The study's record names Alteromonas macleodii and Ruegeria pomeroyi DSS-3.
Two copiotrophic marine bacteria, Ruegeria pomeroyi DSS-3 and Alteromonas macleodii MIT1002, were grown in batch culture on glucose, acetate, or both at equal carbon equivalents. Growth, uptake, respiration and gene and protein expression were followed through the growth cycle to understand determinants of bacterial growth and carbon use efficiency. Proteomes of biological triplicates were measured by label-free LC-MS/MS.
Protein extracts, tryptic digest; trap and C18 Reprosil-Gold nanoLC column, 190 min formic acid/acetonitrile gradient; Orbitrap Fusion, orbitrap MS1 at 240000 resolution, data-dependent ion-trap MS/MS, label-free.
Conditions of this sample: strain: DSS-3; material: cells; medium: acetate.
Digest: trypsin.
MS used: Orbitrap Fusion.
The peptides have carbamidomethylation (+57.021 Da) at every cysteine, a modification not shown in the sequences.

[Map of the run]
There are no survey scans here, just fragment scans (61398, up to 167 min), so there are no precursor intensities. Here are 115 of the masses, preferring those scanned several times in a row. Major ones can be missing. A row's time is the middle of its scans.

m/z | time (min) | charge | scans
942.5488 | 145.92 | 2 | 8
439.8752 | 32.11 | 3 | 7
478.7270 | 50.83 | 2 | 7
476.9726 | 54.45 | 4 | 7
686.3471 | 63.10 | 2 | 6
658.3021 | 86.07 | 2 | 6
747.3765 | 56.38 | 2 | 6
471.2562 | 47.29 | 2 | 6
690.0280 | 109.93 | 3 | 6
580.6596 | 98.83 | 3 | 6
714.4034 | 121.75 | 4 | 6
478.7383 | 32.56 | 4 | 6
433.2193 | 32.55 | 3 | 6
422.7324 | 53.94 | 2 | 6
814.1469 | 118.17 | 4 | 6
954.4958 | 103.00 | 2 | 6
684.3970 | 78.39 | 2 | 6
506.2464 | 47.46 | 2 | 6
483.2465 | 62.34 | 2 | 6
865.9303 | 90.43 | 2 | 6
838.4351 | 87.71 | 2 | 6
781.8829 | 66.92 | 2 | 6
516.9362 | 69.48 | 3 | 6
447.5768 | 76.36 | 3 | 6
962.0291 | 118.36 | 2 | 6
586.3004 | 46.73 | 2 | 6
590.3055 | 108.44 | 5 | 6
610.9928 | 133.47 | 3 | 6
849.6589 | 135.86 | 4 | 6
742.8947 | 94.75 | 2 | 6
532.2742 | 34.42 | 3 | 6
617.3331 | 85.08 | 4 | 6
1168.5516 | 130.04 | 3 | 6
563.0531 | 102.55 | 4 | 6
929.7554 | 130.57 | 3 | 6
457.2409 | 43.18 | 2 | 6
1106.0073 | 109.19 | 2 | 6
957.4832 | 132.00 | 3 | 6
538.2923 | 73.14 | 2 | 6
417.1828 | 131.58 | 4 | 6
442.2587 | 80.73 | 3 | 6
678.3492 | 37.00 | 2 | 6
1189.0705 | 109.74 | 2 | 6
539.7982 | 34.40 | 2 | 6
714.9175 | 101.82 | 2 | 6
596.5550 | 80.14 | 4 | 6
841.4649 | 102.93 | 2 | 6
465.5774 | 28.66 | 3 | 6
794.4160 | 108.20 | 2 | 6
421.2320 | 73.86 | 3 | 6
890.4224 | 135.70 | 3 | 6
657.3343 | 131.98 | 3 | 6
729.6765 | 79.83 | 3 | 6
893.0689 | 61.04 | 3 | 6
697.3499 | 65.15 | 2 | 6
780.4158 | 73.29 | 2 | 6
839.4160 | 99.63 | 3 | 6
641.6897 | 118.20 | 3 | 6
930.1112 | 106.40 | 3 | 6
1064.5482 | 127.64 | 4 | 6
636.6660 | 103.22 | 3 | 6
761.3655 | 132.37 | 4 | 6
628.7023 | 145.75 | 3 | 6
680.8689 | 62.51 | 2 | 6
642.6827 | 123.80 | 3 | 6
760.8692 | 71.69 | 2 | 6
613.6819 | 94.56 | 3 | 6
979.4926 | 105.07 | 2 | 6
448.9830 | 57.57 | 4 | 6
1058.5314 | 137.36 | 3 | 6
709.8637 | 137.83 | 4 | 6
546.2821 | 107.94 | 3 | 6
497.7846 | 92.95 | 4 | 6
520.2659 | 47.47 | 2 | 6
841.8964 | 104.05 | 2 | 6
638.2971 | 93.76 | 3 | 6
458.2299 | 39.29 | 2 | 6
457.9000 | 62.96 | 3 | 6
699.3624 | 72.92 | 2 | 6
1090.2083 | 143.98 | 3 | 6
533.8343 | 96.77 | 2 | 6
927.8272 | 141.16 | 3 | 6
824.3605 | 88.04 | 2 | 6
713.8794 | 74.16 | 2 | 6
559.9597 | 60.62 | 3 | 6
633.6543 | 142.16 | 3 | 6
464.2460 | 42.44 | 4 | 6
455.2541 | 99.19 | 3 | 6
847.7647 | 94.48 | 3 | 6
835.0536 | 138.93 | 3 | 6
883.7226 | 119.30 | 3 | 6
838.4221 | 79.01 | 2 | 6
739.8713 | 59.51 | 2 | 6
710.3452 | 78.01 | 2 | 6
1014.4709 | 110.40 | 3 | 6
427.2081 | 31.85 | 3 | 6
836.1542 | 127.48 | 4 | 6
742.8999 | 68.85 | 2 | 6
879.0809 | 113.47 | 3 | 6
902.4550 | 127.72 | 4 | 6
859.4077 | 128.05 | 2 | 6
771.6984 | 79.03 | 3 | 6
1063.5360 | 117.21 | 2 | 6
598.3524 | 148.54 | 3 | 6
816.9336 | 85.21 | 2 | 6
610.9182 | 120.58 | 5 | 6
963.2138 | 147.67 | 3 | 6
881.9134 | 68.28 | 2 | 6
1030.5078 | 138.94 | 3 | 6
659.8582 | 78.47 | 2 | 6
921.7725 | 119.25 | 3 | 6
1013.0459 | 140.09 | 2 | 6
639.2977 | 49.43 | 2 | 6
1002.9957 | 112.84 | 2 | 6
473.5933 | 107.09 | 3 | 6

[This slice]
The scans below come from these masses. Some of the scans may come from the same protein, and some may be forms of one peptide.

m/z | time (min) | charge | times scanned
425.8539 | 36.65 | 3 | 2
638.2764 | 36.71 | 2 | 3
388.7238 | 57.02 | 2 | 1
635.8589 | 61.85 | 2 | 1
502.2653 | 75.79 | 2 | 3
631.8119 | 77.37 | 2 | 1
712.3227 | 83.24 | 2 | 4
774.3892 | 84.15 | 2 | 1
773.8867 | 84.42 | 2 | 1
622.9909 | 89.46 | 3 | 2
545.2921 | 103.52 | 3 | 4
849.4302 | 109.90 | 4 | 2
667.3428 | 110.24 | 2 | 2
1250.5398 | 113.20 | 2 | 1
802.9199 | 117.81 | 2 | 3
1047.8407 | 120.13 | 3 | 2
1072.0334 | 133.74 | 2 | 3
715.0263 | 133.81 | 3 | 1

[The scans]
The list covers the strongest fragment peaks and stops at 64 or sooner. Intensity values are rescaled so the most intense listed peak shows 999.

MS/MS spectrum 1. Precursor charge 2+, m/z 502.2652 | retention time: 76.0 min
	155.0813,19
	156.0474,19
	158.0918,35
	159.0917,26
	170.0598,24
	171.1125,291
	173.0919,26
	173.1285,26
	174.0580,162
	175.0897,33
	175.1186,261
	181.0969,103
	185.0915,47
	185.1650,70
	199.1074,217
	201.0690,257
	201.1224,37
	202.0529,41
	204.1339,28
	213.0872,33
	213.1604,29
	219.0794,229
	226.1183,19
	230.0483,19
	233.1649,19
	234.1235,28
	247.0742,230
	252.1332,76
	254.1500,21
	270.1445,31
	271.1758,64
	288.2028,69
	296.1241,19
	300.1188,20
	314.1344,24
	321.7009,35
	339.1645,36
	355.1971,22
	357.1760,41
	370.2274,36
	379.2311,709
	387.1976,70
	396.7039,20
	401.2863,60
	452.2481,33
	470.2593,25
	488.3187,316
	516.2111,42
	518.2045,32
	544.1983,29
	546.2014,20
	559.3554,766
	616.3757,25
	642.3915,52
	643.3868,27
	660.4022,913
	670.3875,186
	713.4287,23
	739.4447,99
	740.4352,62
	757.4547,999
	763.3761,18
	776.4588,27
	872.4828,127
Peak annotations: y(1)+ +R at 175.1186, y(2)+ +L at 288.2028, y(3)+ +I at 401.2863, y(4)+ +S at 488.3187, y(5)+ +A at 559.3554, y(6)+ +T at 660.4022, y(7)+ +P at 757.4547, y(7)++ at 379.2311, y(8)+ +D at 872.4828, b(2)+ +MD at 247.0742, b(5)+ +PTA at 516.2111, y(1)-NH3+ at 158.0918, y(2)-NH3+ at 271.1758, y(6)-H2O+ at 642.3915, y(6)-H2O++ at 321.7009, y(7)-H2O+ at 739.4447, y(7)-NH3+ at 740.4352, y(7)-H2O++ at 370.2274, a(2)+ at 219.0794, internal-TA-H2O at 155.0813, internal-PT-CO at 171.1125, internal-TA at 173.0919, internal-SI-CO at 173.1285, internal-PT-H2O at 181.0969, internal-DP-CO at 185.0915, internal-PT at 199.1074, internal-SI at 201.1224, internal-DP at 213.0872, internal-PTA-H2O at 252.1332, internal-PTA at 270.1445, internal-DPT-H2O at 296.1241, internal-DPT at 314.1344, internal-PTAS at 357.1760, internal-PTASI at 470.2593
Top candidate: MDPTASILR 99%

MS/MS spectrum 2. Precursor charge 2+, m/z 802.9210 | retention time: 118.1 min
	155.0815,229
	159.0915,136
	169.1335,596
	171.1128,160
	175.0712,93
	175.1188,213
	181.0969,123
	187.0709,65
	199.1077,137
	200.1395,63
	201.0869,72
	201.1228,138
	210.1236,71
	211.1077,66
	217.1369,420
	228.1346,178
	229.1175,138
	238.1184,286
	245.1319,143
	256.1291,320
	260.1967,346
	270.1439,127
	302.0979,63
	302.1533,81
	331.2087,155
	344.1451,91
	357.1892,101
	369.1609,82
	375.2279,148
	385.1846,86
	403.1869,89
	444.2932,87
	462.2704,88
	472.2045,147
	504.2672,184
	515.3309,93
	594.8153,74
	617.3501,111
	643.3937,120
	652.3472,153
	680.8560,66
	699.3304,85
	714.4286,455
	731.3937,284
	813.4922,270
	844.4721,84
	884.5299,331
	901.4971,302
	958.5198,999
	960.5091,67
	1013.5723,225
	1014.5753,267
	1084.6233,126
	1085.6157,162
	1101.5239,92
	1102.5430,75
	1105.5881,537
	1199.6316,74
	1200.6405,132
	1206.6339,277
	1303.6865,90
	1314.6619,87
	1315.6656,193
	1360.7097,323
Peak annotations: y(2)+ +IK at 260.1967, y(3)+ +D at 375.2279, y(4)+ +E at 504.2672, y(5)+ +L at 617.3501, y(6)+ +N at 731.3937, y(7)+ +I at 844.4721, y(8)+ +G at 901.4971, y(9)+ +G at 958.5198, y(10)+ +F at 1105.5881, y(11)+ +T at 1206.6339, y(12)+ +P at 1303.6865, y(12)++ at 652.3472, y(13)+ +G at 1360.7097, y(13)++ at 680.8560, b(2)+ +LM at 245.1319, b(3)+ +G at 302.1533, y(11)-H2O++ at 594.8153, a(2)+ at 217.1369, internal-GGI at 228.1346, internal-GPT-H2O at 238.1184, internal-GPT at 256.1291, internal-NLED at 472.2045
Top candidate: LMGPTFGGINLEDIK 99%
Probable second peptide in the scan: SSLDDAEAVAQALGVR [z=2] - b(2)+ at 175.0712, y(1)+ at 175.1188, y(3)+ at 331.2087, y(4)+ at 444.2932, y(5)+ at 515.3309, y(7)+ at 714.4286, y(8)+ at 813.4922, y(9)+ at 884.5299, y(10)+ at 1013.5723, y(12)+ at 1199.6316, y(13)+ at 1314.6619

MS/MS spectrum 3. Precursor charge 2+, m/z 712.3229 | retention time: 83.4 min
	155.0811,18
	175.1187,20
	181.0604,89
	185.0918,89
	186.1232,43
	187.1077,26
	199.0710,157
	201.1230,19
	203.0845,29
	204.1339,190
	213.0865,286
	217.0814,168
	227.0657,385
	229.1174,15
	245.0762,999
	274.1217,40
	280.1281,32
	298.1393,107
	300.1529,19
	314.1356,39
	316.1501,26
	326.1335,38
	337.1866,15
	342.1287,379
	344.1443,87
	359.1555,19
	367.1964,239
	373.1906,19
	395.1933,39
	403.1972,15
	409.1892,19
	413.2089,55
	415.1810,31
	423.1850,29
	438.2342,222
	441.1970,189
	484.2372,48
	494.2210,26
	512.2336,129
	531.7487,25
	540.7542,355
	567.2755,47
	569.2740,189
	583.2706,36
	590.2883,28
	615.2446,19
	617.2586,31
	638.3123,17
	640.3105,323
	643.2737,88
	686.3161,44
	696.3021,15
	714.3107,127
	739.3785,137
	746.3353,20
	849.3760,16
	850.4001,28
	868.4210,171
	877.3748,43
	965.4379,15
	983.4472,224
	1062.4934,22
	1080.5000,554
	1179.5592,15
Peak annotations: y(2)+ +GK at 204.1339, y(3)+ +Y at 367.1964, y(4)+ +A at 438.2342, y(5)+ +M at 569.2740, y(6)+ +A at 640.3105, y(7)+ +V at 739.3785, y(8)+ +E at 868.4210, y(9)+ +D at 983.4472, y(10)+ +P at 1080.5000, y(10)++ at 540.7542, y(11)+ +V at 1179.5592, y(11)++ at 590.2883, b(2)+ +ED at 245.0762, b(3)+ +V at 344.1443, b(4)+ +P at 441.1970, y(2)-H2O+ at 186.1232, y(2)-NH3+ at 187.1077, y(9)-H2O+ at 965.4379, y(10)-H2O+ at 1062.4934, y(10)-H2O++ at 531.7487, b(2)-H2O+ at 227.0657, b(3)-H2O+ at 326.1335, b(4)-H2O+ at 423.1850, a(2)+ at 217.0814, a(3)+ at 316.1501, internal-PD-CO at 185.0918, internal-EV-CO at 201.1230, internal-AM at 203.0845, internal-PD at 213.0865, internal-EV at 229.1174, internal-AMA at 274.1217, internal-EVA at 300.1529, internal-PDE at 342.1287, internal-VAMA at 373.1906, internal-DEVA at 415.1810, internal-PDEVA at 512.2336, internal-PDEVAM at 643.2737
Top candidate: EDVPDEVAMAYGK 99%

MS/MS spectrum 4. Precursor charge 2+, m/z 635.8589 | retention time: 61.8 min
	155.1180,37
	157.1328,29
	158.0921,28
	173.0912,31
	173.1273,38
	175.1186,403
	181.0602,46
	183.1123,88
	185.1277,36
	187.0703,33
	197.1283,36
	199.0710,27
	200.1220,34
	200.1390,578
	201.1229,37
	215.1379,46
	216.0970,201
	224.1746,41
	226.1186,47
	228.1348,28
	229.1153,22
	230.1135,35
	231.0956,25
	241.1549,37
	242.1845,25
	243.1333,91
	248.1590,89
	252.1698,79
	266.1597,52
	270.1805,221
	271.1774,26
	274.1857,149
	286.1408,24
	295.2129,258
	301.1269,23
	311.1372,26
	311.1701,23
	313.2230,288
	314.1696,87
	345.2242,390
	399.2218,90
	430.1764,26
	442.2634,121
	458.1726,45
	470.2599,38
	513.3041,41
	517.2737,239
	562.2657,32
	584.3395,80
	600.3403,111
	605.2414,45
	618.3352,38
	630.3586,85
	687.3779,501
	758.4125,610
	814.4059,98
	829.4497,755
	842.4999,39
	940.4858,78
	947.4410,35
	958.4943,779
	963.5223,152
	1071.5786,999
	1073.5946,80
Peak annotations: y(1)+ +R at 175.1186, y(2)+ +V at 274.1857, y(3)+ +A at 345.2242, y(5)+ +GD at 517.2737, y(6)+ +L at 630.3586, y(7)+ +G at 687.3779, y(8)+ +A at 758.4125, y(9)+ +A at 829.4497, y(10)+ +E at 958.4943, y(11)+ +L at 1071.5786, y(12)++ +K at 600.3403, b(2)+ +AK at 200.1390, b(3)+ +L at 313.2230, b(4)+ +E at 442.2634, b(5)+ +A at 513.3041, b(6)+ +A at 584.3395, y(1)-NH3+ at 158.0921, y(10)-H2O+ at 940.4858, b(2)-NH3+ at 183.1123, b(3)-H2O+ at 295.2129, internal-DA at 187.0703, internal-LE-CO at 215.1379, internal-GLG at 228.1348, internal-KL at 242.1845, internal-LE at 243.1333, internal-LGD at 286.1408, internal-LEA at 314.1696
Top candidate: AKLEAAGLGDAVR 99%

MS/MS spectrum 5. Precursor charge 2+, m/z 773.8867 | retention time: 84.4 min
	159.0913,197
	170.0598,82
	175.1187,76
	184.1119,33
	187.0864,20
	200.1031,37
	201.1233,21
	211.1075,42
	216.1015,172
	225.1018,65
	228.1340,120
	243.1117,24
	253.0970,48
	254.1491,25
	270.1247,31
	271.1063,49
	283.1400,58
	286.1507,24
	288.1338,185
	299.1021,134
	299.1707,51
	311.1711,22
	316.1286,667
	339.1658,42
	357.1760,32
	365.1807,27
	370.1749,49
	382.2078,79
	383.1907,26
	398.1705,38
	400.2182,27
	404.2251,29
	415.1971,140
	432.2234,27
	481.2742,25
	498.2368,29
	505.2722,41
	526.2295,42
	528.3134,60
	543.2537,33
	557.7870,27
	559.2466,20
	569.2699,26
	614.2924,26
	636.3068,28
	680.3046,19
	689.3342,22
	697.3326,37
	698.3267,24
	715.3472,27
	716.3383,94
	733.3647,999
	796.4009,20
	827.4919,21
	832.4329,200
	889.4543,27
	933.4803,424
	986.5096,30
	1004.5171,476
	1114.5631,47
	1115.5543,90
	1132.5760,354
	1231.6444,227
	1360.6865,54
Peak annotations: y(1)+ +R at 175.1187, y(3)+ +TQ at 404.2251, y(4)+ +T at 505.2722, y(5)+ +M at 636.3068, y(6)+ +P at 733.3647, y(7)+ +V at 832.4329, y(8)+ +T at 933.4803, y(9)+ +A at 1004.5171, y(10)+ +Q at 1132.5760, y(11)+ +V at 1231.6444, y(12)+ +E at 1360.6865, b(2)+ +WE at 316.1286, b(3)+ +V at 415.1971, b(4)+ +Q at 543.2537, b(5)+ +A at 614.2924, y(2)-NH3+ at 286.1507, y(6)-NH3+ at 716.3383, y(9)-H2O+ at 986.5096, y(10)-H2O+ at 1114.5631, y(10)-NH3+ at 1115.5543, y(10)-H2O++ at 557.7870, b(4)-NH3+ at 526.2295, b(6)-H2O+ at 697.3326, b(7)-H2O+ at 796.4009, a(2)+ at 288.1338, internal-QA at 200.1031, internal-TV at 201.1233, internal-VQ at 228.1340, internal-VQA at 299.1707, internal-EVQ-H2O at 339.1658, internal-EVQ at 357.1760, internal-VQAT at 400.2182, immonium W at 159.0913
Top candidate: WEVQATVPMTTQR 99%

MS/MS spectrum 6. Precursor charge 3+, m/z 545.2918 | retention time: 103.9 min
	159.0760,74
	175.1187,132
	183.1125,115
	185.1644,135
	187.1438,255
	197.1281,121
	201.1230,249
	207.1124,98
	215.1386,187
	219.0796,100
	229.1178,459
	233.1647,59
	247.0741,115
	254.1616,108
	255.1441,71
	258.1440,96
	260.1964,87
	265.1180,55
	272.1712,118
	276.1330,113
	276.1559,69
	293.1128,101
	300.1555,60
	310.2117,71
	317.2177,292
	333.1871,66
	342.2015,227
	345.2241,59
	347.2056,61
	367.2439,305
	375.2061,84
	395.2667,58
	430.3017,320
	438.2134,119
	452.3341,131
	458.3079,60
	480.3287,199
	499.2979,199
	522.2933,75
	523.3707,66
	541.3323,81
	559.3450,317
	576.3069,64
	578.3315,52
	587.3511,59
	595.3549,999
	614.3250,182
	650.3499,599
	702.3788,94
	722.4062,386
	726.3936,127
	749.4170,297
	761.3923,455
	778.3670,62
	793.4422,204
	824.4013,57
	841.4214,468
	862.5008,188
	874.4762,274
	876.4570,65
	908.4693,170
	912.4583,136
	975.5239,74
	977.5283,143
Peak annotations: y(2)+ +LK at 260.1964, y(3)+ +G at 317.2177, y(4)+ +L at 430.3017, y(5)+ +E at 559.3450, y(6)+ +Y at 722.4062, y(7)+ +A at 793.4422, y(8)+ +D at 908.4693, b(2)+ +RP at 254.1616, b(3)+ +I at 367.2439, b(4)+ +I at 480.3287, b(5)+ +D at 595.3549, b(6)+ +M at 726.3936, b(7)+ +D at 841.4214, b(8)+ +A at 912.4583, y(5)-H2O+ at 541.3323, b(3)-H2O++ at 175.1187, b(5)-NH3+ at 578.3315, b(7)-NH3+ at 824.4013, a(4)+ at 452.3341, internal-DM-CO at 219.0796, internal-DM at 247.0741, internal-YE-CO at 265.1180, internal-YE at 293.1128, internal-ELG at 300.1555
Top candidate: RPIIDMDAYELGLK 99%
Probable second peptide in the scan: LDLVGAFVEK [z=2] - b(2)+ at 229.1178, y(2)+ at 276.1559, b(3)+ at 342.2015, y(4)+ at 522.2933, y(6)+ at 650.3499, y(7)+ at 749.4170, y(8)+ at 862.5008, y(9)+ at 977.5283

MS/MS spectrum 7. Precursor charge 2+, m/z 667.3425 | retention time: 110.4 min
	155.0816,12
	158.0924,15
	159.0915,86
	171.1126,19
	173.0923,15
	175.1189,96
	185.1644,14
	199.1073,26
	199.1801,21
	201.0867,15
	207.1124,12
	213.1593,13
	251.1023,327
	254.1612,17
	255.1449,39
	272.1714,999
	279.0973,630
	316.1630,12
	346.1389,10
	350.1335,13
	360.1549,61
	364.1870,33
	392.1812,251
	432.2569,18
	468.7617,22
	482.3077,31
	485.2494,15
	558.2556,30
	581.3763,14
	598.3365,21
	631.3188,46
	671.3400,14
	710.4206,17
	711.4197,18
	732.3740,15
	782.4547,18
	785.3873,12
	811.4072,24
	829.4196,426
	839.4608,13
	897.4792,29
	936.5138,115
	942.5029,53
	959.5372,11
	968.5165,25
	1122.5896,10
Peak annotations: y(1)+ +R at 175.1189, y(2)+ +P at 272.1714, y(5)+ +PFD at 631.3188, y(5)++ at 316.1630, y(6)+ +T at 732.3740, y(7)+ +P at 829.4196, y(8)+ +I at 942.5029, b(2)+ +DY at 279.0973, b(3)+ +I at 392.1812, y(1)-NH3+ at 158.0924, y(2)-H2O+ at 254.1612, y(2)-NH3+ at 255.1449, y(7)-H2O+ at 811.4072, a(2)+ at 251.1023, a(3)+ at 364.1870, internal-PT-CO at 171.1126, internal-PT at 199.1073, internal-PFD at 360.1549, internal-PTPFD at 558.2556
Top candidate: DYIIPTPFDPR 99%

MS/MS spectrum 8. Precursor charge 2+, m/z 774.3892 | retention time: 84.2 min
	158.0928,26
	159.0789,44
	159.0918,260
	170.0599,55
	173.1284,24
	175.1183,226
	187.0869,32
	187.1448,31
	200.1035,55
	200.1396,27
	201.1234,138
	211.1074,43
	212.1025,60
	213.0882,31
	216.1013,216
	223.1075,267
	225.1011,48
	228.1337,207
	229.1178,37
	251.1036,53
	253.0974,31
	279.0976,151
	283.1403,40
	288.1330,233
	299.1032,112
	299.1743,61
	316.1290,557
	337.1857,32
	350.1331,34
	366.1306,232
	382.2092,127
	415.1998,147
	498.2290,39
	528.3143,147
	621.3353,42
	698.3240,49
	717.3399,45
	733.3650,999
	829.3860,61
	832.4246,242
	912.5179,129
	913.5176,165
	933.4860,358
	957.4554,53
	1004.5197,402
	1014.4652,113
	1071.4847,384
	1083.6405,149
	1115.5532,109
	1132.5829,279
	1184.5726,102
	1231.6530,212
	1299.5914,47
Peak annotations: y(1)+ +R at 175.1183, y(6)+ at 733.3650, y(7)+ +V at 832.4246, y(8)+ +T at 933.4860, y(9)+ +A at 1004.5197, y(10)+ +Q at 1132.5829, y(11)+ +V at 1231.6530, b(2)+ +WE at 316.1290, b(3)+ +V at 415.1998, y(1)-NH3+ at 158.0928, y(10)-NH3+ at 1115.5532, b(6)-NH3+ at 698.3240, a(2)+ at 288.1330, internal-TV-CO at 173.1284, internal-QA at 200.1035, internal-VQ-CO at 200.1396, internal-TV at 201.1234, internal-EV-H2O at 211.1074, internal-VQ at 228.1337, internal-EV at 229.1178, immonium W at 159.0918
Top candidate: WEVQATVPMTTQR via the M+1 peak 99%

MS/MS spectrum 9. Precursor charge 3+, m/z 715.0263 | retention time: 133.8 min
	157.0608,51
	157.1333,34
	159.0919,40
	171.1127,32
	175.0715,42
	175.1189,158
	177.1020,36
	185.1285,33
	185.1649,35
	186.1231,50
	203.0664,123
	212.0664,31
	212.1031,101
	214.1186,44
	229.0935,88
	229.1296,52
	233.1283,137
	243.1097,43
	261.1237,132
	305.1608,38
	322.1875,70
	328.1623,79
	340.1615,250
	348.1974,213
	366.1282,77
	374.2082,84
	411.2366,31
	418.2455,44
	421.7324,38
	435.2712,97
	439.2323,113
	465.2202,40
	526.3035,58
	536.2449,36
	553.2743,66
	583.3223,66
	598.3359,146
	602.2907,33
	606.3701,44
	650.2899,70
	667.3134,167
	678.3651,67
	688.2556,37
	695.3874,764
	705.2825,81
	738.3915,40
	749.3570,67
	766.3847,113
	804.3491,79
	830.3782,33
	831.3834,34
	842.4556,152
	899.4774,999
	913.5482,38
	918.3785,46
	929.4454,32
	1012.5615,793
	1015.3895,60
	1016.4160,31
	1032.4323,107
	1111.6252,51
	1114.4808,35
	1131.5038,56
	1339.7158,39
Peak annotations: y(1)+ +R at 175.1189, y(2)+ +F at 322.1875, y(3)+ +L at 435.2712, y(4)+ +Y at 598.3359, y(5)+ +P at 695.3874, y(5)++ at 348.1974, y(6)+ +F at 842.4556, y(6)++ at 421.7324, y(7)+ +G at 899.4774, y(8)+ +L at 1012.5615, y(9)+ +V at 1111.6252, y(11)+ +NN at 1339.7158, b(2)+ +SD at 203.0664, b(3)+ +Y at 366.1282, b(6)+ +PNQ at 705.2825, b(7)+ +V at 804.3491, b(9)+ +NN at 1032.4323, b(10)+ +V at 1131.5038, y(2)-NH3+ at 305.1608, y(3)-NH3+ at 418.2455, y(5)-NH3+ at 678.3651, b(6)-NH3+ at 688.2556, b(10)-NH3+ at 1114.4808, a(2)+ at 175.0715, internal-LG at 171.1127, internal-VN-CO at 186.1231, internal-PN at 212.1031, internal-VN at 214.1186, internal-NN at 229.0935, internal-YP-CO at 233.1283, internal-NQ at 243.1097, internal-YP at 261.1237, internal-VNN at 328.1623, internal-PNQ at 340.1615, internal-PYL at 374.2082, internal-PNQV at 439.2323, internal-PNQVN at 553.2743, internal-PNQVNN at 667.3134
Top candidate: SDYPNQVNNVLGFPYLFR 99%

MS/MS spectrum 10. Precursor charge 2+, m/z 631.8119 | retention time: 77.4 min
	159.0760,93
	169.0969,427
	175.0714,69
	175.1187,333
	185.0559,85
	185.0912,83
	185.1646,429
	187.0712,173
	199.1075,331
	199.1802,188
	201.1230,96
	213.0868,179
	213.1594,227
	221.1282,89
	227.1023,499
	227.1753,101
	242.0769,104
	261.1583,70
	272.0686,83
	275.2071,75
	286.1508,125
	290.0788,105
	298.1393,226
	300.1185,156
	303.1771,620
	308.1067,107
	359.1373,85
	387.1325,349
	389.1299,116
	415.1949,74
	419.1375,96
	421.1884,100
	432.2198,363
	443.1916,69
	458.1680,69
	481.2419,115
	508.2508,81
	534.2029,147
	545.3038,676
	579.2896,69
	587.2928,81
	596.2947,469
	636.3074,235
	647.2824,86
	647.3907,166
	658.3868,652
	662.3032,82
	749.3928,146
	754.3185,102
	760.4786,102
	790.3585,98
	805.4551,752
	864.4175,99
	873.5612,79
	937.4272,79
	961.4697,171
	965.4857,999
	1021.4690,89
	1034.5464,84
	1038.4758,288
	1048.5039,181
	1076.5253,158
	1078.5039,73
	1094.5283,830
Peak annotations: y(1)+ +R at 175.1187, y(2)+ +Q at 303.1771, y(3)+ +E at 432.2198, y(4)+ +I at 545.3038, y(5)+ +I at 658.3868, y(6)+ +F at 805.4551, y(7)+ +C at 965.4857, y(8)+ +E at 1094.5283, y(9)++ +P at 596.2947, b(2)+ +AP at 169.0969, b(3)+ +E at 298.1393, b(4)+ +C at 458.1680, y(2)-NH3+ at 286.1508, y(3)-NH3+ at 415.1949, y(8)-H2O+ at 1076.5253, y(9)-H2O++ at 587.2928, internal-PE-CO at 199.1075, internal-II-CO at 199.1802, internal-PE at 227.1023, internal-II at 227.1753, internal-FI at 261.1583, internal-EC-H2O at 272.0686, internal-EC at 290.0788, internal-CF at 308.1067, internal-PEC at 387.1325, internal-CFI at 421.1884, internal-PECF at 534.2029, internal-PECFI at 647.2824
Top candidate: APECFIIEQR 99%
Probable second peptide in the scan: VISPDIGGGFGNK [z=2] - b(2)+ at 213.1594, y(6)+ at 579.2896, y(7)+ at 636.3074, y(8)+ at 749.3928, y(9)+ at 864.4175, y(10)+ at 961.4697, y(11)+ at 1048.5039

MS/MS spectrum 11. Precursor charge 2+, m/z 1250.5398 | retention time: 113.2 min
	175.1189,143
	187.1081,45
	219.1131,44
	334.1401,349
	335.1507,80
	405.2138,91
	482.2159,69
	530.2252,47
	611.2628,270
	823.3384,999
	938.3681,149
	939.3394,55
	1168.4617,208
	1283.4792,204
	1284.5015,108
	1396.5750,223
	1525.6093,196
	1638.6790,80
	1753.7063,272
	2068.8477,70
Peak annotations: y(1)+ +R at 175.1189, y(2)+ +C at 335.1507, y(3)+ +F at 482.2159, y(4)+ +E at 611.2628, y(6)+ +PD at 823.3384, y(7)+ +D at 938.3681, y(9)+ +TE at 1168.4617, y(10)+ +D at 1283.4792, y(11)+ +L at 1396.5750, y(12)+ +E at 1525.6093, y(13)+ +I at 1638.6790, y(14)+ +D at 1753.7063, b(2)+ +FA at 219.1131, b(3)+ +D at 334.1401, b(5)-NH3+ at 530.2252
Top candidate: FADVNSIDIELDTEDPDEFCR 99%

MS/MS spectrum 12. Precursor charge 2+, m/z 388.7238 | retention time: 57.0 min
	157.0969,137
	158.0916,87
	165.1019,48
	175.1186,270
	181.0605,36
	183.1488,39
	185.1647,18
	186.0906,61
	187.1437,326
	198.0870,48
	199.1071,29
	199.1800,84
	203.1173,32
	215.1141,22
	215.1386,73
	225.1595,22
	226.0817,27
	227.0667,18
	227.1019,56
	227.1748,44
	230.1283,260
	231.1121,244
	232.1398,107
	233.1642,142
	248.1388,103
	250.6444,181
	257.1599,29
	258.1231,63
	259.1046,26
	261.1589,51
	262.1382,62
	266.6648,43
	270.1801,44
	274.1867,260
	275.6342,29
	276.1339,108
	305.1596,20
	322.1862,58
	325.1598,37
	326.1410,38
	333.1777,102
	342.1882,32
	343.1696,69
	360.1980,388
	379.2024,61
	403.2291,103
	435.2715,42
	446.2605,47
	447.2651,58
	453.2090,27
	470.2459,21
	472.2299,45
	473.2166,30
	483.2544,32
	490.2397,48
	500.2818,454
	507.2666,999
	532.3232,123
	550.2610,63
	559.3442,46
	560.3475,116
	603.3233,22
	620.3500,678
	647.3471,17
Peak annotations: y(1)+ +R at 175.1186, y(2)+ +G at 232.1398, y(3)+ +Q at 360.1980, y(4)+ +F at 507.2666, y(5)+ +I at 620.3500, b(2)+ +GV at 157.0969, b(3)+ +I at 270.1801, y(1)-NH3+ at 158.0916, y(2)-NH3+ at 215.1141, y(3)-H2O+ at 342.1882, y(3)-NH3+ at 343.1696, y(4)-NH3+ at 490.2397, y(5)-NH3+ at 603.3233, internal-IF-CO at 233.1642, internal-FQ-CO at 248.1388, internal-IF at 261.1589, internal-FQ at 276.1339
Top candidate: GVIFQGR 99%

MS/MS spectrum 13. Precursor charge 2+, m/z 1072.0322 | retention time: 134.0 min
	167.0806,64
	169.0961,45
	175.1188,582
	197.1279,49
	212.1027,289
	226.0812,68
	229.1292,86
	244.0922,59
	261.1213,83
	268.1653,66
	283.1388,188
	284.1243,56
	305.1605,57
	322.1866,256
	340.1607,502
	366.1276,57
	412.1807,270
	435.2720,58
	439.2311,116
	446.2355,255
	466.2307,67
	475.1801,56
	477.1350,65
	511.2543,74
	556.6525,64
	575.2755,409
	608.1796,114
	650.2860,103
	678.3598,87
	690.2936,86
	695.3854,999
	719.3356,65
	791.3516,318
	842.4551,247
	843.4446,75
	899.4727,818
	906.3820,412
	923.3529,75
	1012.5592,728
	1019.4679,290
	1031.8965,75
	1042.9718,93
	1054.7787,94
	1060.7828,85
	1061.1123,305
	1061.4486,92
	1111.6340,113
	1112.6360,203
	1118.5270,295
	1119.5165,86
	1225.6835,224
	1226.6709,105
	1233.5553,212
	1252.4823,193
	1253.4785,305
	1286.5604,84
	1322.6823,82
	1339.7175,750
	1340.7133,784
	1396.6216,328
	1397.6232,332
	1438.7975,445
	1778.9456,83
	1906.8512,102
The same neutral mass as scan 9, in a different charge state and at about the same time. The peaks in common include that scan's y(2)+, y(3)+, y(5)+, y(6)+, y(7)+, y(8)+, y(9)+ and y(11)+.
Peak annotations: y(1)+ +R at 175.1188, y(2)+ +F at 322.1866, y(3)+ +L at 435.2720, y(5)+ +PY at 695.3854, y(6)+ +F at 842.4551, y(7)+ +G at 899.4727, y(8)+ +L at 1012.5592, y(9)+ +V at 1111.6340, y(10)+ +N at 1225.6835, y(11)+ +N at 1339.7175, y(12)+ +V at 1438.7975, b(3)+ +SDY at 366.1276, y(2)-NH3+ at 305.1605, y(5)-NH3+ at 678.3598, y(11)-NH3+ at 1322.6823, internal-PNQ at 340.1607, internal-PNQV at 439.2311, y(11)+ M+1 at 1340.7133
Top candidate: SDYPNQVNNVLGFPYLFR 99%

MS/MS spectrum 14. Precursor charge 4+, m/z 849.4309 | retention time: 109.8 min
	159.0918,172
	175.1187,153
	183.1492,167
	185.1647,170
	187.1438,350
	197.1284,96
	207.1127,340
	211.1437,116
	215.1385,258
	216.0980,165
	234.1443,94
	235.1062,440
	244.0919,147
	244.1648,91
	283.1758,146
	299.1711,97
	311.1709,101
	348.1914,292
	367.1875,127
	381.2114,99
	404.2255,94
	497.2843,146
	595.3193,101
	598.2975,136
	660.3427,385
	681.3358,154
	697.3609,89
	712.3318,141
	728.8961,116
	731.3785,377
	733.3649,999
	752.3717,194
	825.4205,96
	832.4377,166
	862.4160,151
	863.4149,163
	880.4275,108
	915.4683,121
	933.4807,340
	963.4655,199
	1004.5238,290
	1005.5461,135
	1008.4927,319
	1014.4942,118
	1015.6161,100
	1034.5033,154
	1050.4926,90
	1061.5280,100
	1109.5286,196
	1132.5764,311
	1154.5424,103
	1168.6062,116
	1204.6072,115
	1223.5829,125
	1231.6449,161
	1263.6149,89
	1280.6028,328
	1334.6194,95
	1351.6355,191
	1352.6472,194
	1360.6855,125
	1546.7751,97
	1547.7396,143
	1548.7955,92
Compared with scan 5, this peptide measures about 1847.94 Da heavier. The peaks in common include that scan's y(3)+, y(6)+, y(7)+, y(8)+, y(9)+, y(10)+, y(11)+ and y(12)+.
Peak annotations: y(1)+ +R at 175.1187, y(3)+ +TQ at 404.2255, y(6)+ +PMT at 733.3649, y(6)++ at 367.1875, y(7)+ +V at 832.4377, y(8)+ +T at 933.4807, y(9)+ +A at 1004.5238, y(10)+ +Q at 1132.5764, y(11)+ +V at 1231.6449, y(12)+ +E at 1360.6855, y(13)+ +W at 1546.7751, b(2)+ +IT at 215.1385, y(8)-H2O+ at 915.4683, b(2)-H2O+ at 197.1284, b(3)-H2O+ at 311.1709, b(10)-NH3+ at 1109.5286, a(2)+ at 187.1438, internal-PGK at 283.1758, internal-VQA at 299.1711, internal-PGKWE at 598.2975, internal-PGKWEV at 697.3609, immonium W at 159.0918
Top candidate: ITNEEALAFHLEPTPGKWEVQATVPMTTQR 90%
Probable second peptide in the scan: SFLAGNTGAQAGGWFSK [z=2] - y(2)+ at 234.1443, b(2)+ at 235.1062, b(3)+ at 348.1914, y(3)+ at 381.2114, y(6)+ at 681.3358, y(7)+ at 752.3717, y(8)+ at 880.4275, y(10)+ at 1008.4927, y(12)+ at 1223.5829, y(13)+ at 1280.6028, y(14)+ at 1351.6355

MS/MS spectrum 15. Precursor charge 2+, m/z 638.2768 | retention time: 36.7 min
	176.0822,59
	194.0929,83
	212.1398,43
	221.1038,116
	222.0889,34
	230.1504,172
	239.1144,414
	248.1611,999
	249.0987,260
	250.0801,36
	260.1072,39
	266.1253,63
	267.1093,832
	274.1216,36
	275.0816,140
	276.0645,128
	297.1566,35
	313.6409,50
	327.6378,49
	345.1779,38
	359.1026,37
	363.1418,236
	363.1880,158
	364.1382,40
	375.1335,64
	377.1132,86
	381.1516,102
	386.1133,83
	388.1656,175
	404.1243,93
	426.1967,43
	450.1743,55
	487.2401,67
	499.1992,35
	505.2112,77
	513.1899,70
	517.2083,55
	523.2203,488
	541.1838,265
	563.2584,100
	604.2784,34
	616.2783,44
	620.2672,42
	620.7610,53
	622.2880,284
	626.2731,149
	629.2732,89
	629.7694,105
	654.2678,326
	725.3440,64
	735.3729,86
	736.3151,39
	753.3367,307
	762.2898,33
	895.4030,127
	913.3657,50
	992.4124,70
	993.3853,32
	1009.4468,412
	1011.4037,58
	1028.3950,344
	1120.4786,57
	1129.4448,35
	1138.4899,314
Peak annotations: y(2)+ +TK at 248.1611, y(3)+ +D at 363.1880, y(4)+ +C at 523.2203, y(5)+ +V at 622.2880, y(6)+ +I at 735.3729, y(7)+ +C at 895.4030, y(8)+ +N at 1009.4468, y(9)+ +E at 1138.4899, b(2)+ +HE at 267.1093, b(3)+ +N at 381.1516, b(4)+ +C at 541.1838, b(5)+ +I at 654.2678, b(5)++ at 327.6378, b(6)+ +V at 753.3367, b(7)+ +C at 913.3657, b(8)+ +D at 1028.3950, b(9)+ +T at 1129.4448, y(2)-H2O+ at 230.1504, y(3)-H2O+ at 345.1779, y(4)-H2O+ at 505.2112, y(5)-H2O+ at 604.2784, y(8)-NH3+ at 992.4124, y(9)-H2O+ at 1120.4786, b(2)-H2O+ at 249.0987, b(3)-H2O+ at 363.1418, b(6)-NH3+ at 736.3151, a(2)+ at 239.1144, a(4)+ at 513.1899, a(5)+ at 626.2731, a(6)+ at 725.3440, precursor-H2O++ at 629.2732, precursor-NH3++ at 629.7694, internal-VC at 260.1072, internal-CI at 274.1216, internal-NC at 275.0816, internal-CD at 276.0645, internal-CDT-H2O at 359.1026, internal-VCD at 375.1335, internal-CDT at 377.1132, internal-ENC-H2O at 386.1133, internal-NCI at 388.1656, internal-ENC at 404.1243, internal-ENCI at 517.2083
Top candidate: HENCIVCDTK 99%

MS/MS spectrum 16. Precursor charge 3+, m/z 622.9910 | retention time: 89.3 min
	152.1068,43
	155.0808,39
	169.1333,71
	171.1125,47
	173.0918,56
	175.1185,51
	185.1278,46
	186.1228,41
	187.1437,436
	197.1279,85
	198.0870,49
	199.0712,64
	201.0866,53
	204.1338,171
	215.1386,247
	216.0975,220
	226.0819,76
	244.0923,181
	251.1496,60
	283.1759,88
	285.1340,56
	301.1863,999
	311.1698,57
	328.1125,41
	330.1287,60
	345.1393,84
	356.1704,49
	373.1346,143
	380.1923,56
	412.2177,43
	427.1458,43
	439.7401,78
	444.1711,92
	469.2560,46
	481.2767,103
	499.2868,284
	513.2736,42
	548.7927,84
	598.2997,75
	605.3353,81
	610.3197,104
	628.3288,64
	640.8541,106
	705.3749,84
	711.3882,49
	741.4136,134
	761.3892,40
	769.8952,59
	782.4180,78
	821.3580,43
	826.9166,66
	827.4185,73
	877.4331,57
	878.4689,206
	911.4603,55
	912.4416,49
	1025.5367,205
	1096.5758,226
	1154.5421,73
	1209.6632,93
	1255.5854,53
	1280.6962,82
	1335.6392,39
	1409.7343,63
Peak annotations: y(2)+ +GK at 204.1338, y(3)+ +P at 301.1863, y(5)+ +PT at 499.2868, y(6)+ +E at 628.3288, y(7)+ +L at 741.4136, y(8)+ +H at 878.4689, y(8)++ at 439.7401, y(9)+ +F at 1025.5367, y(9)++ at 513.2736, y(10)+ +A at 1096.5758, y(10)++ at 548.7927, y(11)+ +L at 1209.6632, y(11)++ at 605.3353, y(12)+ +A at 1280.6962, y(12)++ at 640.8541, y(13)+ +E at 1409.7343, y(13)++ at 705.3749, y(14)++ +E at 769.8952, y(15)++ +N at 826.9166, y(16)++ +T at 877.4331, b(2)+ +IT at 215.1386, y(2)-H2O+ at 186.1228, y(3)-H2O+ at 283.1759, y(5)-H2O+ at 481.2767, y(6)-H2O+ at 610.3197, y(14)-NH3++ at 761.3892, b(2)-H2O+ at 197.1279, b(3)-H2O+ at 311.1698, a(2)+ at 187.1437, internal-PG at 155.0808, internal-EA-CO at 173.0918, internal-AL at 185.1278, internal-TN-H2O at 198.0870, internal-EA at 201.0866, internal-TN at 216.0975, internal-NE-H2O at 226.0819, internal-NE at 244.0923, internal-HL at 251.1496, internal-FH at 285.1340, internal-EEA at 330.1287, internal-TNE at 345.1393, internal-AFH at 356.1704, internal-NEE at 373.1346, internal-HLE at 380.1923, internal-NEEA at 444.1711, internal-LAFH at 469.2560, y(15)++ M+1 at 827.4185
Top candidate: ITNEEALAFHLEPTPGK 99%

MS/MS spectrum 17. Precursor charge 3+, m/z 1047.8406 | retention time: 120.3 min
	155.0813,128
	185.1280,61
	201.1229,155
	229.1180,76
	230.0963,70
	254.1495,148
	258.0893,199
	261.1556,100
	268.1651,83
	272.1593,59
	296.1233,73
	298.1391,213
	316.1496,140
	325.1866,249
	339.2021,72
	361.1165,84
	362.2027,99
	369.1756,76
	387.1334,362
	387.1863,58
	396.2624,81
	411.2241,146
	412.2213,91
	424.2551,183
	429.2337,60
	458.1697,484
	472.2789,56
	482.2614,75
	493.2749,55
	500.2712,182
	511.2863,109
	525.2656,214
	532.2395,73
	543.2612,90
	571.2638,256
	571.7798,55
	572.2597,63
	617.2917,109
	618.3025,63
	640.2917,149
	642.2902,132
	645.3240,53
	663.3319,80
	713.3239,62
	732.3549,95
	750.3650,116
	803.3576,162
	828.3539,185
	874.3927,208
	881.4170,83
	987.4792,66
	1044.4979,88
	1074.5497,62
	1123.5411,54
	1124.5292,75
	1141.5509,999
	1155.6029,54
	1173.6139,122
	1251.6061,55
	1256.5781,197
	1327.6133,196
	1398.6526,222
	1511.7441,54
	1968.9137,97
Peak annotations: y(2)+ +NK at 261.1556, y(3)+ +T at 362.2027, y(4)+ +Y at 525.2656, y(5)+ +D at 640.2917, y(6)+ +Y at 803.3576, y(7)+ +A at 874.3927, y(8)+ +L at 987.4792, y(9)+ +G at 1044.4979, y(10)+ +P at 1141.5509, y(11)+ +D at 1256.5781, y(12)+ +A at 1327.6133, y(13)+ +A at 1398.6526, y(14)+ +I at 1511.7441, y(18)+ at 1968.9137, b(2)+ +DL at 229.1180, b(3)+ +S at 316.1496, b(4)+ +L at 429.2337, b(5)+ +A at 500.2712, b(6)+ +Y at 663.3319, b(7)+ +S at 750.3650, b(11)+ at 1074.5497, b(12)+ +V at 1173.6139, y(10)-H2O+ at 1123.5411, y(10)-NH3+ at 1124.5292, b(3)-H2O+ at 298.1391, b(4)-H2O+ at 411.2241, b(5)-H2O+ at 482.2614, b(6)-H2O+ at 645.3240, b(7)-H2O+ at 732.3549, b(12)-H2O+ at 1155.6029, a(2)+ at 201.1229, a(5)+ at 472.2789, internal-PG at 155.0813, internal-LA at 185.1280, internal-PC-CO at 230.0963, internal-PGV at 254.1495, internal-PC at 258.0893, internal-AVP at 268.1651, internal-SLA at 272.1593, internal-PGVA at 325.1866, internal-PGLA at 339.2021, internal-CEA at 361.1165, internal-PCE at 387.1334, internal-PGVAV at 424.2551, internal-PCEA at 458.1697, internal-PGLAYD at 617.2917, internal-PCEAIA at 642.2902
Top candidate: DLSLAYSPGVAVPCEAIAADPGLAYDYTNK 99%

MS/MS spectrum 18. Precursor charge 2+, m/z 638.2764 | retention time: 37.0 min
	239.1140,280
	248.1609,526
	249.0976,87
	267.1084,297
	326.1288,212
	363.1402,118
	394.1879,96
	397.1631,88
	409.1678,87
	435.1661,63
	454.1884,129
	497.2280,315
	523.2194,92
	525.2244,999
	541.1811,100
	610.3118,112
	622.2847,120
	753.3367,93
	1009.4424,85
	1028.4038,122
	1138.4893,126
Same precursor as scan 15 and at about the same time. The peaks in common include scan 15's b(4)+, b(6)+, b(8)+, y(2)+, y(4)+, y(5)+, y(8)+ and y(9)+.
Peak annotations: y(2)+ +TK at 248.1609, y(4)+ +CD at 523.2194, y(5)+ +V at 622.2847, y(8)+ +NCI at 1009.4424, y(9)+ +E at 1138.4893, b(2)+ +HE at 267.1084, b(4)+ +NC at 541.1811, b(6)+ +IV at 753.3367, b(8)+ +CD at 1028.4038, b(2)-H2O+ at 249.0976, b(3)-H2O+ at 363.1402, a(2)+ at 239.1140
Top candidate: HENCIVCDTK 99%

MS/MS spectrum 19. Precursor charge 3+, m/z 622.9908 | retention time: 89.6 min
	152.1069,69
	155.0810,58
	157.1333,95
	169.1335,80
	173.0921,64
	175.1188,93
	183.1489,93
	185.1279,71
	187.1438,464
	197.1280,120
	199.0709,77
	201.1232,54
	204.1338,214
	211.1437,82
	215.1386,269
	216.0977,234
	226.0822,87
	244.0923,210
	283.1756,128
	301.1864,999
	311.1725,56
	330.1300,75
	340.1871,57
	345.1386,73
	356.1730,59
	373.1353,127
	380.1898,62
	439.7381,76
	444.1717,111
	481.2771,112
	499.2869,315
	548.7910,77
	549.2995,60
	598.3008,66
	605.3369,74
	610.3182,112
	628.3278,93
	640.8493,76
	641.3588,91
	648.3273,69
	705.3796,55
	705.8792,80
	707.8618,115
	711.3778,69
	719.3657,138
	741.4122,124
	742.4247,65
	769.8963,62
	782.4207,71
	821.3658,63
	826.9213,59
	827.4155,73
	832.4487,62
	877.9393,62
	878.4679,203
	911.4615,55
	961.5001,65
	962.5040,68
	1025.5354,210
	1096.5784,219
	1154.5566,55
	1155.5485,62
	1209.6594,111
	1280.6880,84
The same precursor as scan 16 and at about the same time. The peaks in common include scan 16's y(10)++, y(11)+, y(11)++, y(12)+, y(12)++, y(13)++, y(14)++ and y(15)++.
Peak annotations: y(2)+ +GK at 204.1338, y(3)+ +P at 301.1864, y(5)+ +PT at 499.2869, y(6)+ +E at 628.3278, y(7)+ +L at 741.4122, y(8)+ +H at 878.4679, y(8)++ at 439.7381, y(9)+ +F at 1025.5354, y(10)+ +A at 1096.5784, y(10)++ at 548.7910, y(11)+ +L at 1209.6594, y(11)++ at 605.3369, y(12)+ +A at 1280.6880, y(12)++ at 640.8493, y(13)++ +E at 705.3796, y(14)++ +E at 769.8963, y(15)++ +N at 826.9213, b(2)+ +IT at 215.1386, y(3)-H2O+ at 283.1756, y(5)-H2O+ at 481.2771, y(6)-H2O+ at 610.3182, b(2)-H2O+ at 197.1280, b(3)-H2O+ at 311.1725, a(2)+ at 187.1438, internal-PG at 155.0810, internal-AL-CO at 157.1333, internal-AL at 185.1279, internal-TN at 216.0977, internal-NE-H2O at 226.0822, internal-NE at 244.0923, internal-EEA at 330.1300, internal-LEP at 340.1871, internal-TNE at 345.1386, internal-AFH at 356.1730, internal-NEE at 373.1353, internal-HLE at 380.1898, internal-NEEA at 444.1717, y(13)++ M+1 at 705.8792, y(15)++ M+1 at 827.4155
Top candidate: ITNEEALAFHLEPTPGK 99%

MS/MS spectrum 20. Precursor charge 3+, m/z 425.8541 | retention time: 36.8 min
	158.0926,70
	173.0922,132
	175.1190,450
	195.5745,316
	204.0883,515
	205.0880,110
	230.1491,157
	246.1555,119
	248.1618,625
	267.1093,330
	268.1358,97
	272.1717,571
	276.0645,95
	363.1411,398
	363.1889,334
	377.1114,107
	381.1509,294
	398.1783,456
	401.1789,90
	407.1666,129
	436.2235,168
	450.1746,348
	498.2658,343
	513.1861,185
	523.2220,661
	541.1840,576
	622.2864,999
Same neutral mass as scan 15, at another charge and at about the same time. Shared peaks include scan 15's b(2)+, b(3)+, b(4)+, y(2)+, y(3)+, y(4)+ and y(5)+.
Peak annotations: y(2)+ +TK at 248.1618, y(3)+ +D at 363.1889, y(4)+ +C at 523.2220, y(5)+ +V at 622.2864, b(2)+ +HE at 267.1093, b(3)+ +N at 381.1509, b(4)+ +C at 541.1840, y(2)-H2O+ at 230.1491, y(3)-H2O++ at 173.0922, b(3)-H2O+ at 363.1411, a(4)+ at 513.1861, internal-CD at 276.0645, internal-CDT at 377.1114
Top candidate: HENCIVCDTK 99%

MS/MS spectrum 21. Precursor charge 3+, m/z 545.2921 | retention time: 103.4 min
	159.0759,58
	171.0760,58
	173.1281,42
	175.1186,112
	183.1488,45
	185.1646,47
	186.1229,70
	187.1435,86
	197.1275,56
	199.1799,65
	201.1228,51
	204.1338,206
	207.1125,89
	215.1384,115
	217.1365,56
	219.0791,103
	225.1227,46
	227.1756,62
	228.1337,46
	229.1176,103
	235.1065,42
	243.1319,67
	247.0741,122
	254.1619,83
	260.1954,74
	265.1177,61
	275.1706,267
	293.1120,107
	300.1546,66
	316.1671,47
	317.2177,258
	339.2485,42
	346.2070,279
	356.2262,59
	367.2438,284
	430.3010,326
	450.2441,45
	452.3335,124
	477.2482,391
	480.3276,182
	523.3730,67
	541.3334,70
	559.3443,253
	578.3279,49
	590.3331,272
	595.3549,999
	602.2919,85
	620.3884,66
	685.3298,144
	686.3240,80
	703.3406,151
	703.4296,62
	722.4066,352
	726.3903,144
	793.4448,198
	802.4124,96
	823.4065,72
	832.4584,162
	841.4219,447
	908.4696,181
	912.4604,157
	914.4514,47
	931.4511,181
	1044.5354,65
The same precursor as scan 6. The peaks in common include that scan's b(8)+, y(2)+, y(3)+, y(4)+, y(5)+, y(6)+, y(7)+ and y(8)+.
Peak annotations: y(2)+ +LK at 260.1954, y(3)+ +G at 317.2177, y(4)+ +L at 430.3010, y(5)+ +E at 559.3443, y(6)+ +Y at 722.4066, y(7)+ +A at 793.4448, y(8)+ +D at 908.4696, b(2)+ +RP at 254.1619, b(3)+ +I at 367.2438, b(4)+ +I at 480.3276, b(5)+ +D at 595.3549, b(6)+ +M at 726.3903, b(7)+ +D at 841.4219, b(8)+ +A at 912.4604, y(5)-H2O+ at 541.3334, b(3)-H2O++ at 175.1186, b(5)-NH3+ at 578.3279, b(7)-H2O+ at 823.4065, a(3)+ at 339.2485, a(4)+ at 452.3335, internal-II-CO at 199.1799, internal-ID-CO at 201.1228, internal-AY-CO at 207.1125, internal-EL-CO at 215.1384, internal-DM-CO at 219.0791, internal-EL-H2O at 225.1227, internal-II at 227.1756, internal-ID at 229.1176, internal-AY at 235.1065, internal-EL at 243.1319, internal-DM at 247.0741, internal-YE-CO at 265.1177, internal-YE at 293.1120, internal-ELG at 300.1546
Top candidate: RPIIDMDAYELGLK 99%
Probable second peptide in the scan: KVQMDTVELLMAAGK [z=3] - y(2)+ at 204.1338, y(3)+ at 275.1706, y(4)+ at 346.2070, b(3)+ at 356.2262, y(5)+ at 477.2482, y(6)+ at 590.3331, b(5)+ at 602.2919, b(6)+ at 703.3406, b(7)+ at 802.4124, y(8)+ at 832.4584, b(8)+ at 931.4511, b(9)+ at 1044.5354

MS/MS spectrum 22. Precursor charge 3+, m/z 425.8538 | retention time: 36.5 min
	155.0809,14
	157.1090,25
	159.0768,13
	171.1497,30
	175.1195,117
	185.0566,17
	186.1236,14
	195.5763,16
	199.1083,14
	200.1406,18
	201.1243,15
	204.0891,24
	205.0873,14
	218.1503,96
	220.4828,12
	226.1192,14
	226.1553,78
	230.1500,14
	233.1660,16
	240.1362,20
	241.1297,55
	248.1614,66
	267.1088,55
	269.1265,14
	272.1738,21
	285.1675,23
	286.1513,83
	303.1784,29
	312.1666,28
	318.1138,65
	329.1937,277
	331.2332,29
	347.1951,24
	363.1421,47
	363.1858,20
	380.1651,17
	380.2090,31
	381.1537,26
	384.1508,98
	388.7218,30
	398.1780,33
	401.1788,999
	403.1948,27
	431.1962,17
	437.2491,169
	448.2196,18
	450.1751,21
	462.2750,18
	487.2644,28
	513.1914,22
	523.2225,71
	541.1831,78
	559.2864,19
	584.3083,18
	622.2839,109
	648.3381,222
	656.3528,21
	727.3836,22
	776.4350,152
Same neutral mass as scan 15, in a different charge state and at about the same time. Recurring here: that scan's b(2)+, b(3)+, b(4)+, y(2)+, y(3)+, y(4)+ and y(5)+.
Peak annotations: y(2)+ +TK at 248.1614, y(3)+ +D at 363.1858, y(4)+ +C at 523.2225, y(5)+ +V at 622.2839, y(9)+++ at 380.1651, b(2)+ +HE at 267.1088, b(3)+ +N at 381.1537, b(4)+ +C at 541.1831, y(2)-H2O+ at 230.1500, b(3)-H2O+ at 363.1421, a(4)+ at 513.1914
Top candidate: HENCIVCDTK 90%
Probable second peptide in the scan: REDPKGEMLAK [z=3] - y(2)+ at 218.1503, b(2)+ at 286.1513, y(3)+ at 331.2332, b(3)+ at 401.1788, y(4)+ at 462.2750, y(6)+ at 648.3381, y(7)+ at 776.4350

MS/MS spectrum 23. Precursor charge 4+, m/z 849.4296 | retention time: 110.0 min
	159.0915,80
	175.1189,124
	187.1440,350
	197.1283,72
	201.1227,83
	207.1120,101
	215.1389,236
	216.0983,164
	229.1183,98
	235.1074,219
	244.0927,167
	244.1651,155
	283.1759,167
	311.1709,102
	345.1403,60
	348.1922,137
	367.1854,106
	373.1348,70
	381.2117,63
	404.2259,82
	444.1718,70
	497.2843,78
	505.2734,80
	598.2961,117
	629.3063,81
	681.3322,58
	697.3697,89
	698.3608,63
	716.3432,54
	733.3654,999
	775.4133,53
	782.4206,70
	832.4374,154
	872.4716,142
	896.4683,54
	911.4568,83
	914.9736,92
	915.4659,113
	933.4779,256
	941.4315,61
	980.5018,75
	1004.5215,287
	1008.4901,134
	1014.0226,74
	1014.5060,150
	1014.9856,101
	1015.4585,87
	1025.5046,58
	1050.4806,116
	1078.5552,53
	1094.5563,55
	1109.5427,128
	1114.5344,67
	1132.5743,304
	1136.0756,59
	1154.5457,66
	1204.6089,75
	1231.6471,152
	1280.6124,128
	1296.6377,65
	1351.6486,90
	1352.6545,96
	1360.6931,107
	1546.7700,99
Same precursor as scan 14 and at about the same time. The peaks in common include scan 14's y(6)++, y(7)+, y(8)+, y(9)+, y(10)+, y(11)+, y(12)+ and y(13)+.
Peak annotations: y(1)+ +R at 175.1189, y(3)+ +TQ at 404.2259, y(4)+ +T at 505.2734, y(6)+ +PM at 733.3654, y(6)++ at 367.1854, y(7)+ +V at 832.4374, y(8)+ +T at 933.4779, y(9)+ +A at 1004.5215, y(10)+ +Q at 1132.5743, y(11)+ +V at 1231.6471, y(12)+ +E at 1360.6931, y(13)+ +W at 1546.7700, y(16)++ +PGK at 914.9736, y(18)++ +PT at 1014.0226, y(19)++ +E at 1078.5552, y(29)+++ at 1094.5563, b(2)+ +IT at 215.1389, y(6)-NH3+ at 716.3432, y(8)-H2O+ at 915.4659, b(2)-H2O+ at 197.1283, b(3)-H2O+ at 311.1709, b(12)-NH3+ at 1351.6486, a(2)+ at 187.1440, internal-TV at 201.1227, internal-TN at 216.0983, internal-EV at 229.1183, internal-NE at 244.0927, internal-PGK at 283.1759, internal-TNE at 345.1403, internal-NEE at 373.1348, internal-NEEA at 444.1718, internal-PGKWE at 598.2961, internal-PGKWEV at 697.3697, immonium W at 159.0915, b(12)-NH3+ M+1 at 1352.6545
Top candidate: ITNEEALAFHLEPTPGKWEVQATVPMTTQR 99%

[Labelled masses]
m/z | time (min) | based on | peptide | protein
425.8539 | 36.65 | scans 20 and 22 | HENCIVCDTK | maeB
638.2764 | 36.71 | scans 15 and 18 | HENCIVCDTK | maeB
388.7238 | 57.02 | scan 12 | GVIFQGR | maeB
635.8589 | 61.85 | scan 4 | AKLEAAGLGDAVR | maeB
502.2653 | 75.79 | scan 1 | MDPTASILR | maeB
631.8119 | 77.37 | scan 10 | APECFIIEQR | maeB
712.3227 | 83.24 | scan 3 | EDVPDEVAMAYGK | maeB
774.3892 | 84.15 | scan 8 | WEVQATVPMTTQR via the M+1 peak | maeB
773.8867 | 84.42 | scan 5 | WEVQATVPMTTQR | maeB
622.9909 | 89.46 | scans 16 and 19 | ITNEEALAFHLEPTPGK | maeB
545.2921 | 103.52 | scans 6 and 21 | RPIIDMDAYELGLK | maeB
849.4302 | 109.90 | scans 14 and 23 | ITNEEALAFHLEPTPGKWEVQATVPMTTQR | maeB
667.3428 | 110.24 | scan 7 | DYIIPTPFDPR | maeB
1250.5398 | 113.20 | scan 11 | FADVNSIDIELDTEDPDEFCR | maeB
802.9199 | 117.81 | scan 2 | LMGPTFGGINLEDIK | maeB
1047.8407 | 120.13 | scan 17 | DLSLAYSPGVAVPCEAIAADPGLAYDYTNK | maeB
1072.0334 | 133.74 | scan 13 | SDYPNQVNNVLGFPYLFR | maeB
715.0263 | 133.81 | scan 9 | SDYPNQVNNVLGFPYLFR | maeB

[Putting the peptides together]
- Scans 1, 2, 3, 4, 5, 6, 7, 8, 9, 10, 11, 12, 13, 14, 15, 16, 17, 18, 19, 20, 21, 22 and 23: 15 peptides of NADP-dependent malic enzyme (maeB, Q5LWG9). These scans cover residues 6-65, 103-123, 127-151, 215-231, 313-330, 358-370, 377-387, 408-421, 424-432 and 481-493 of its 751 residues.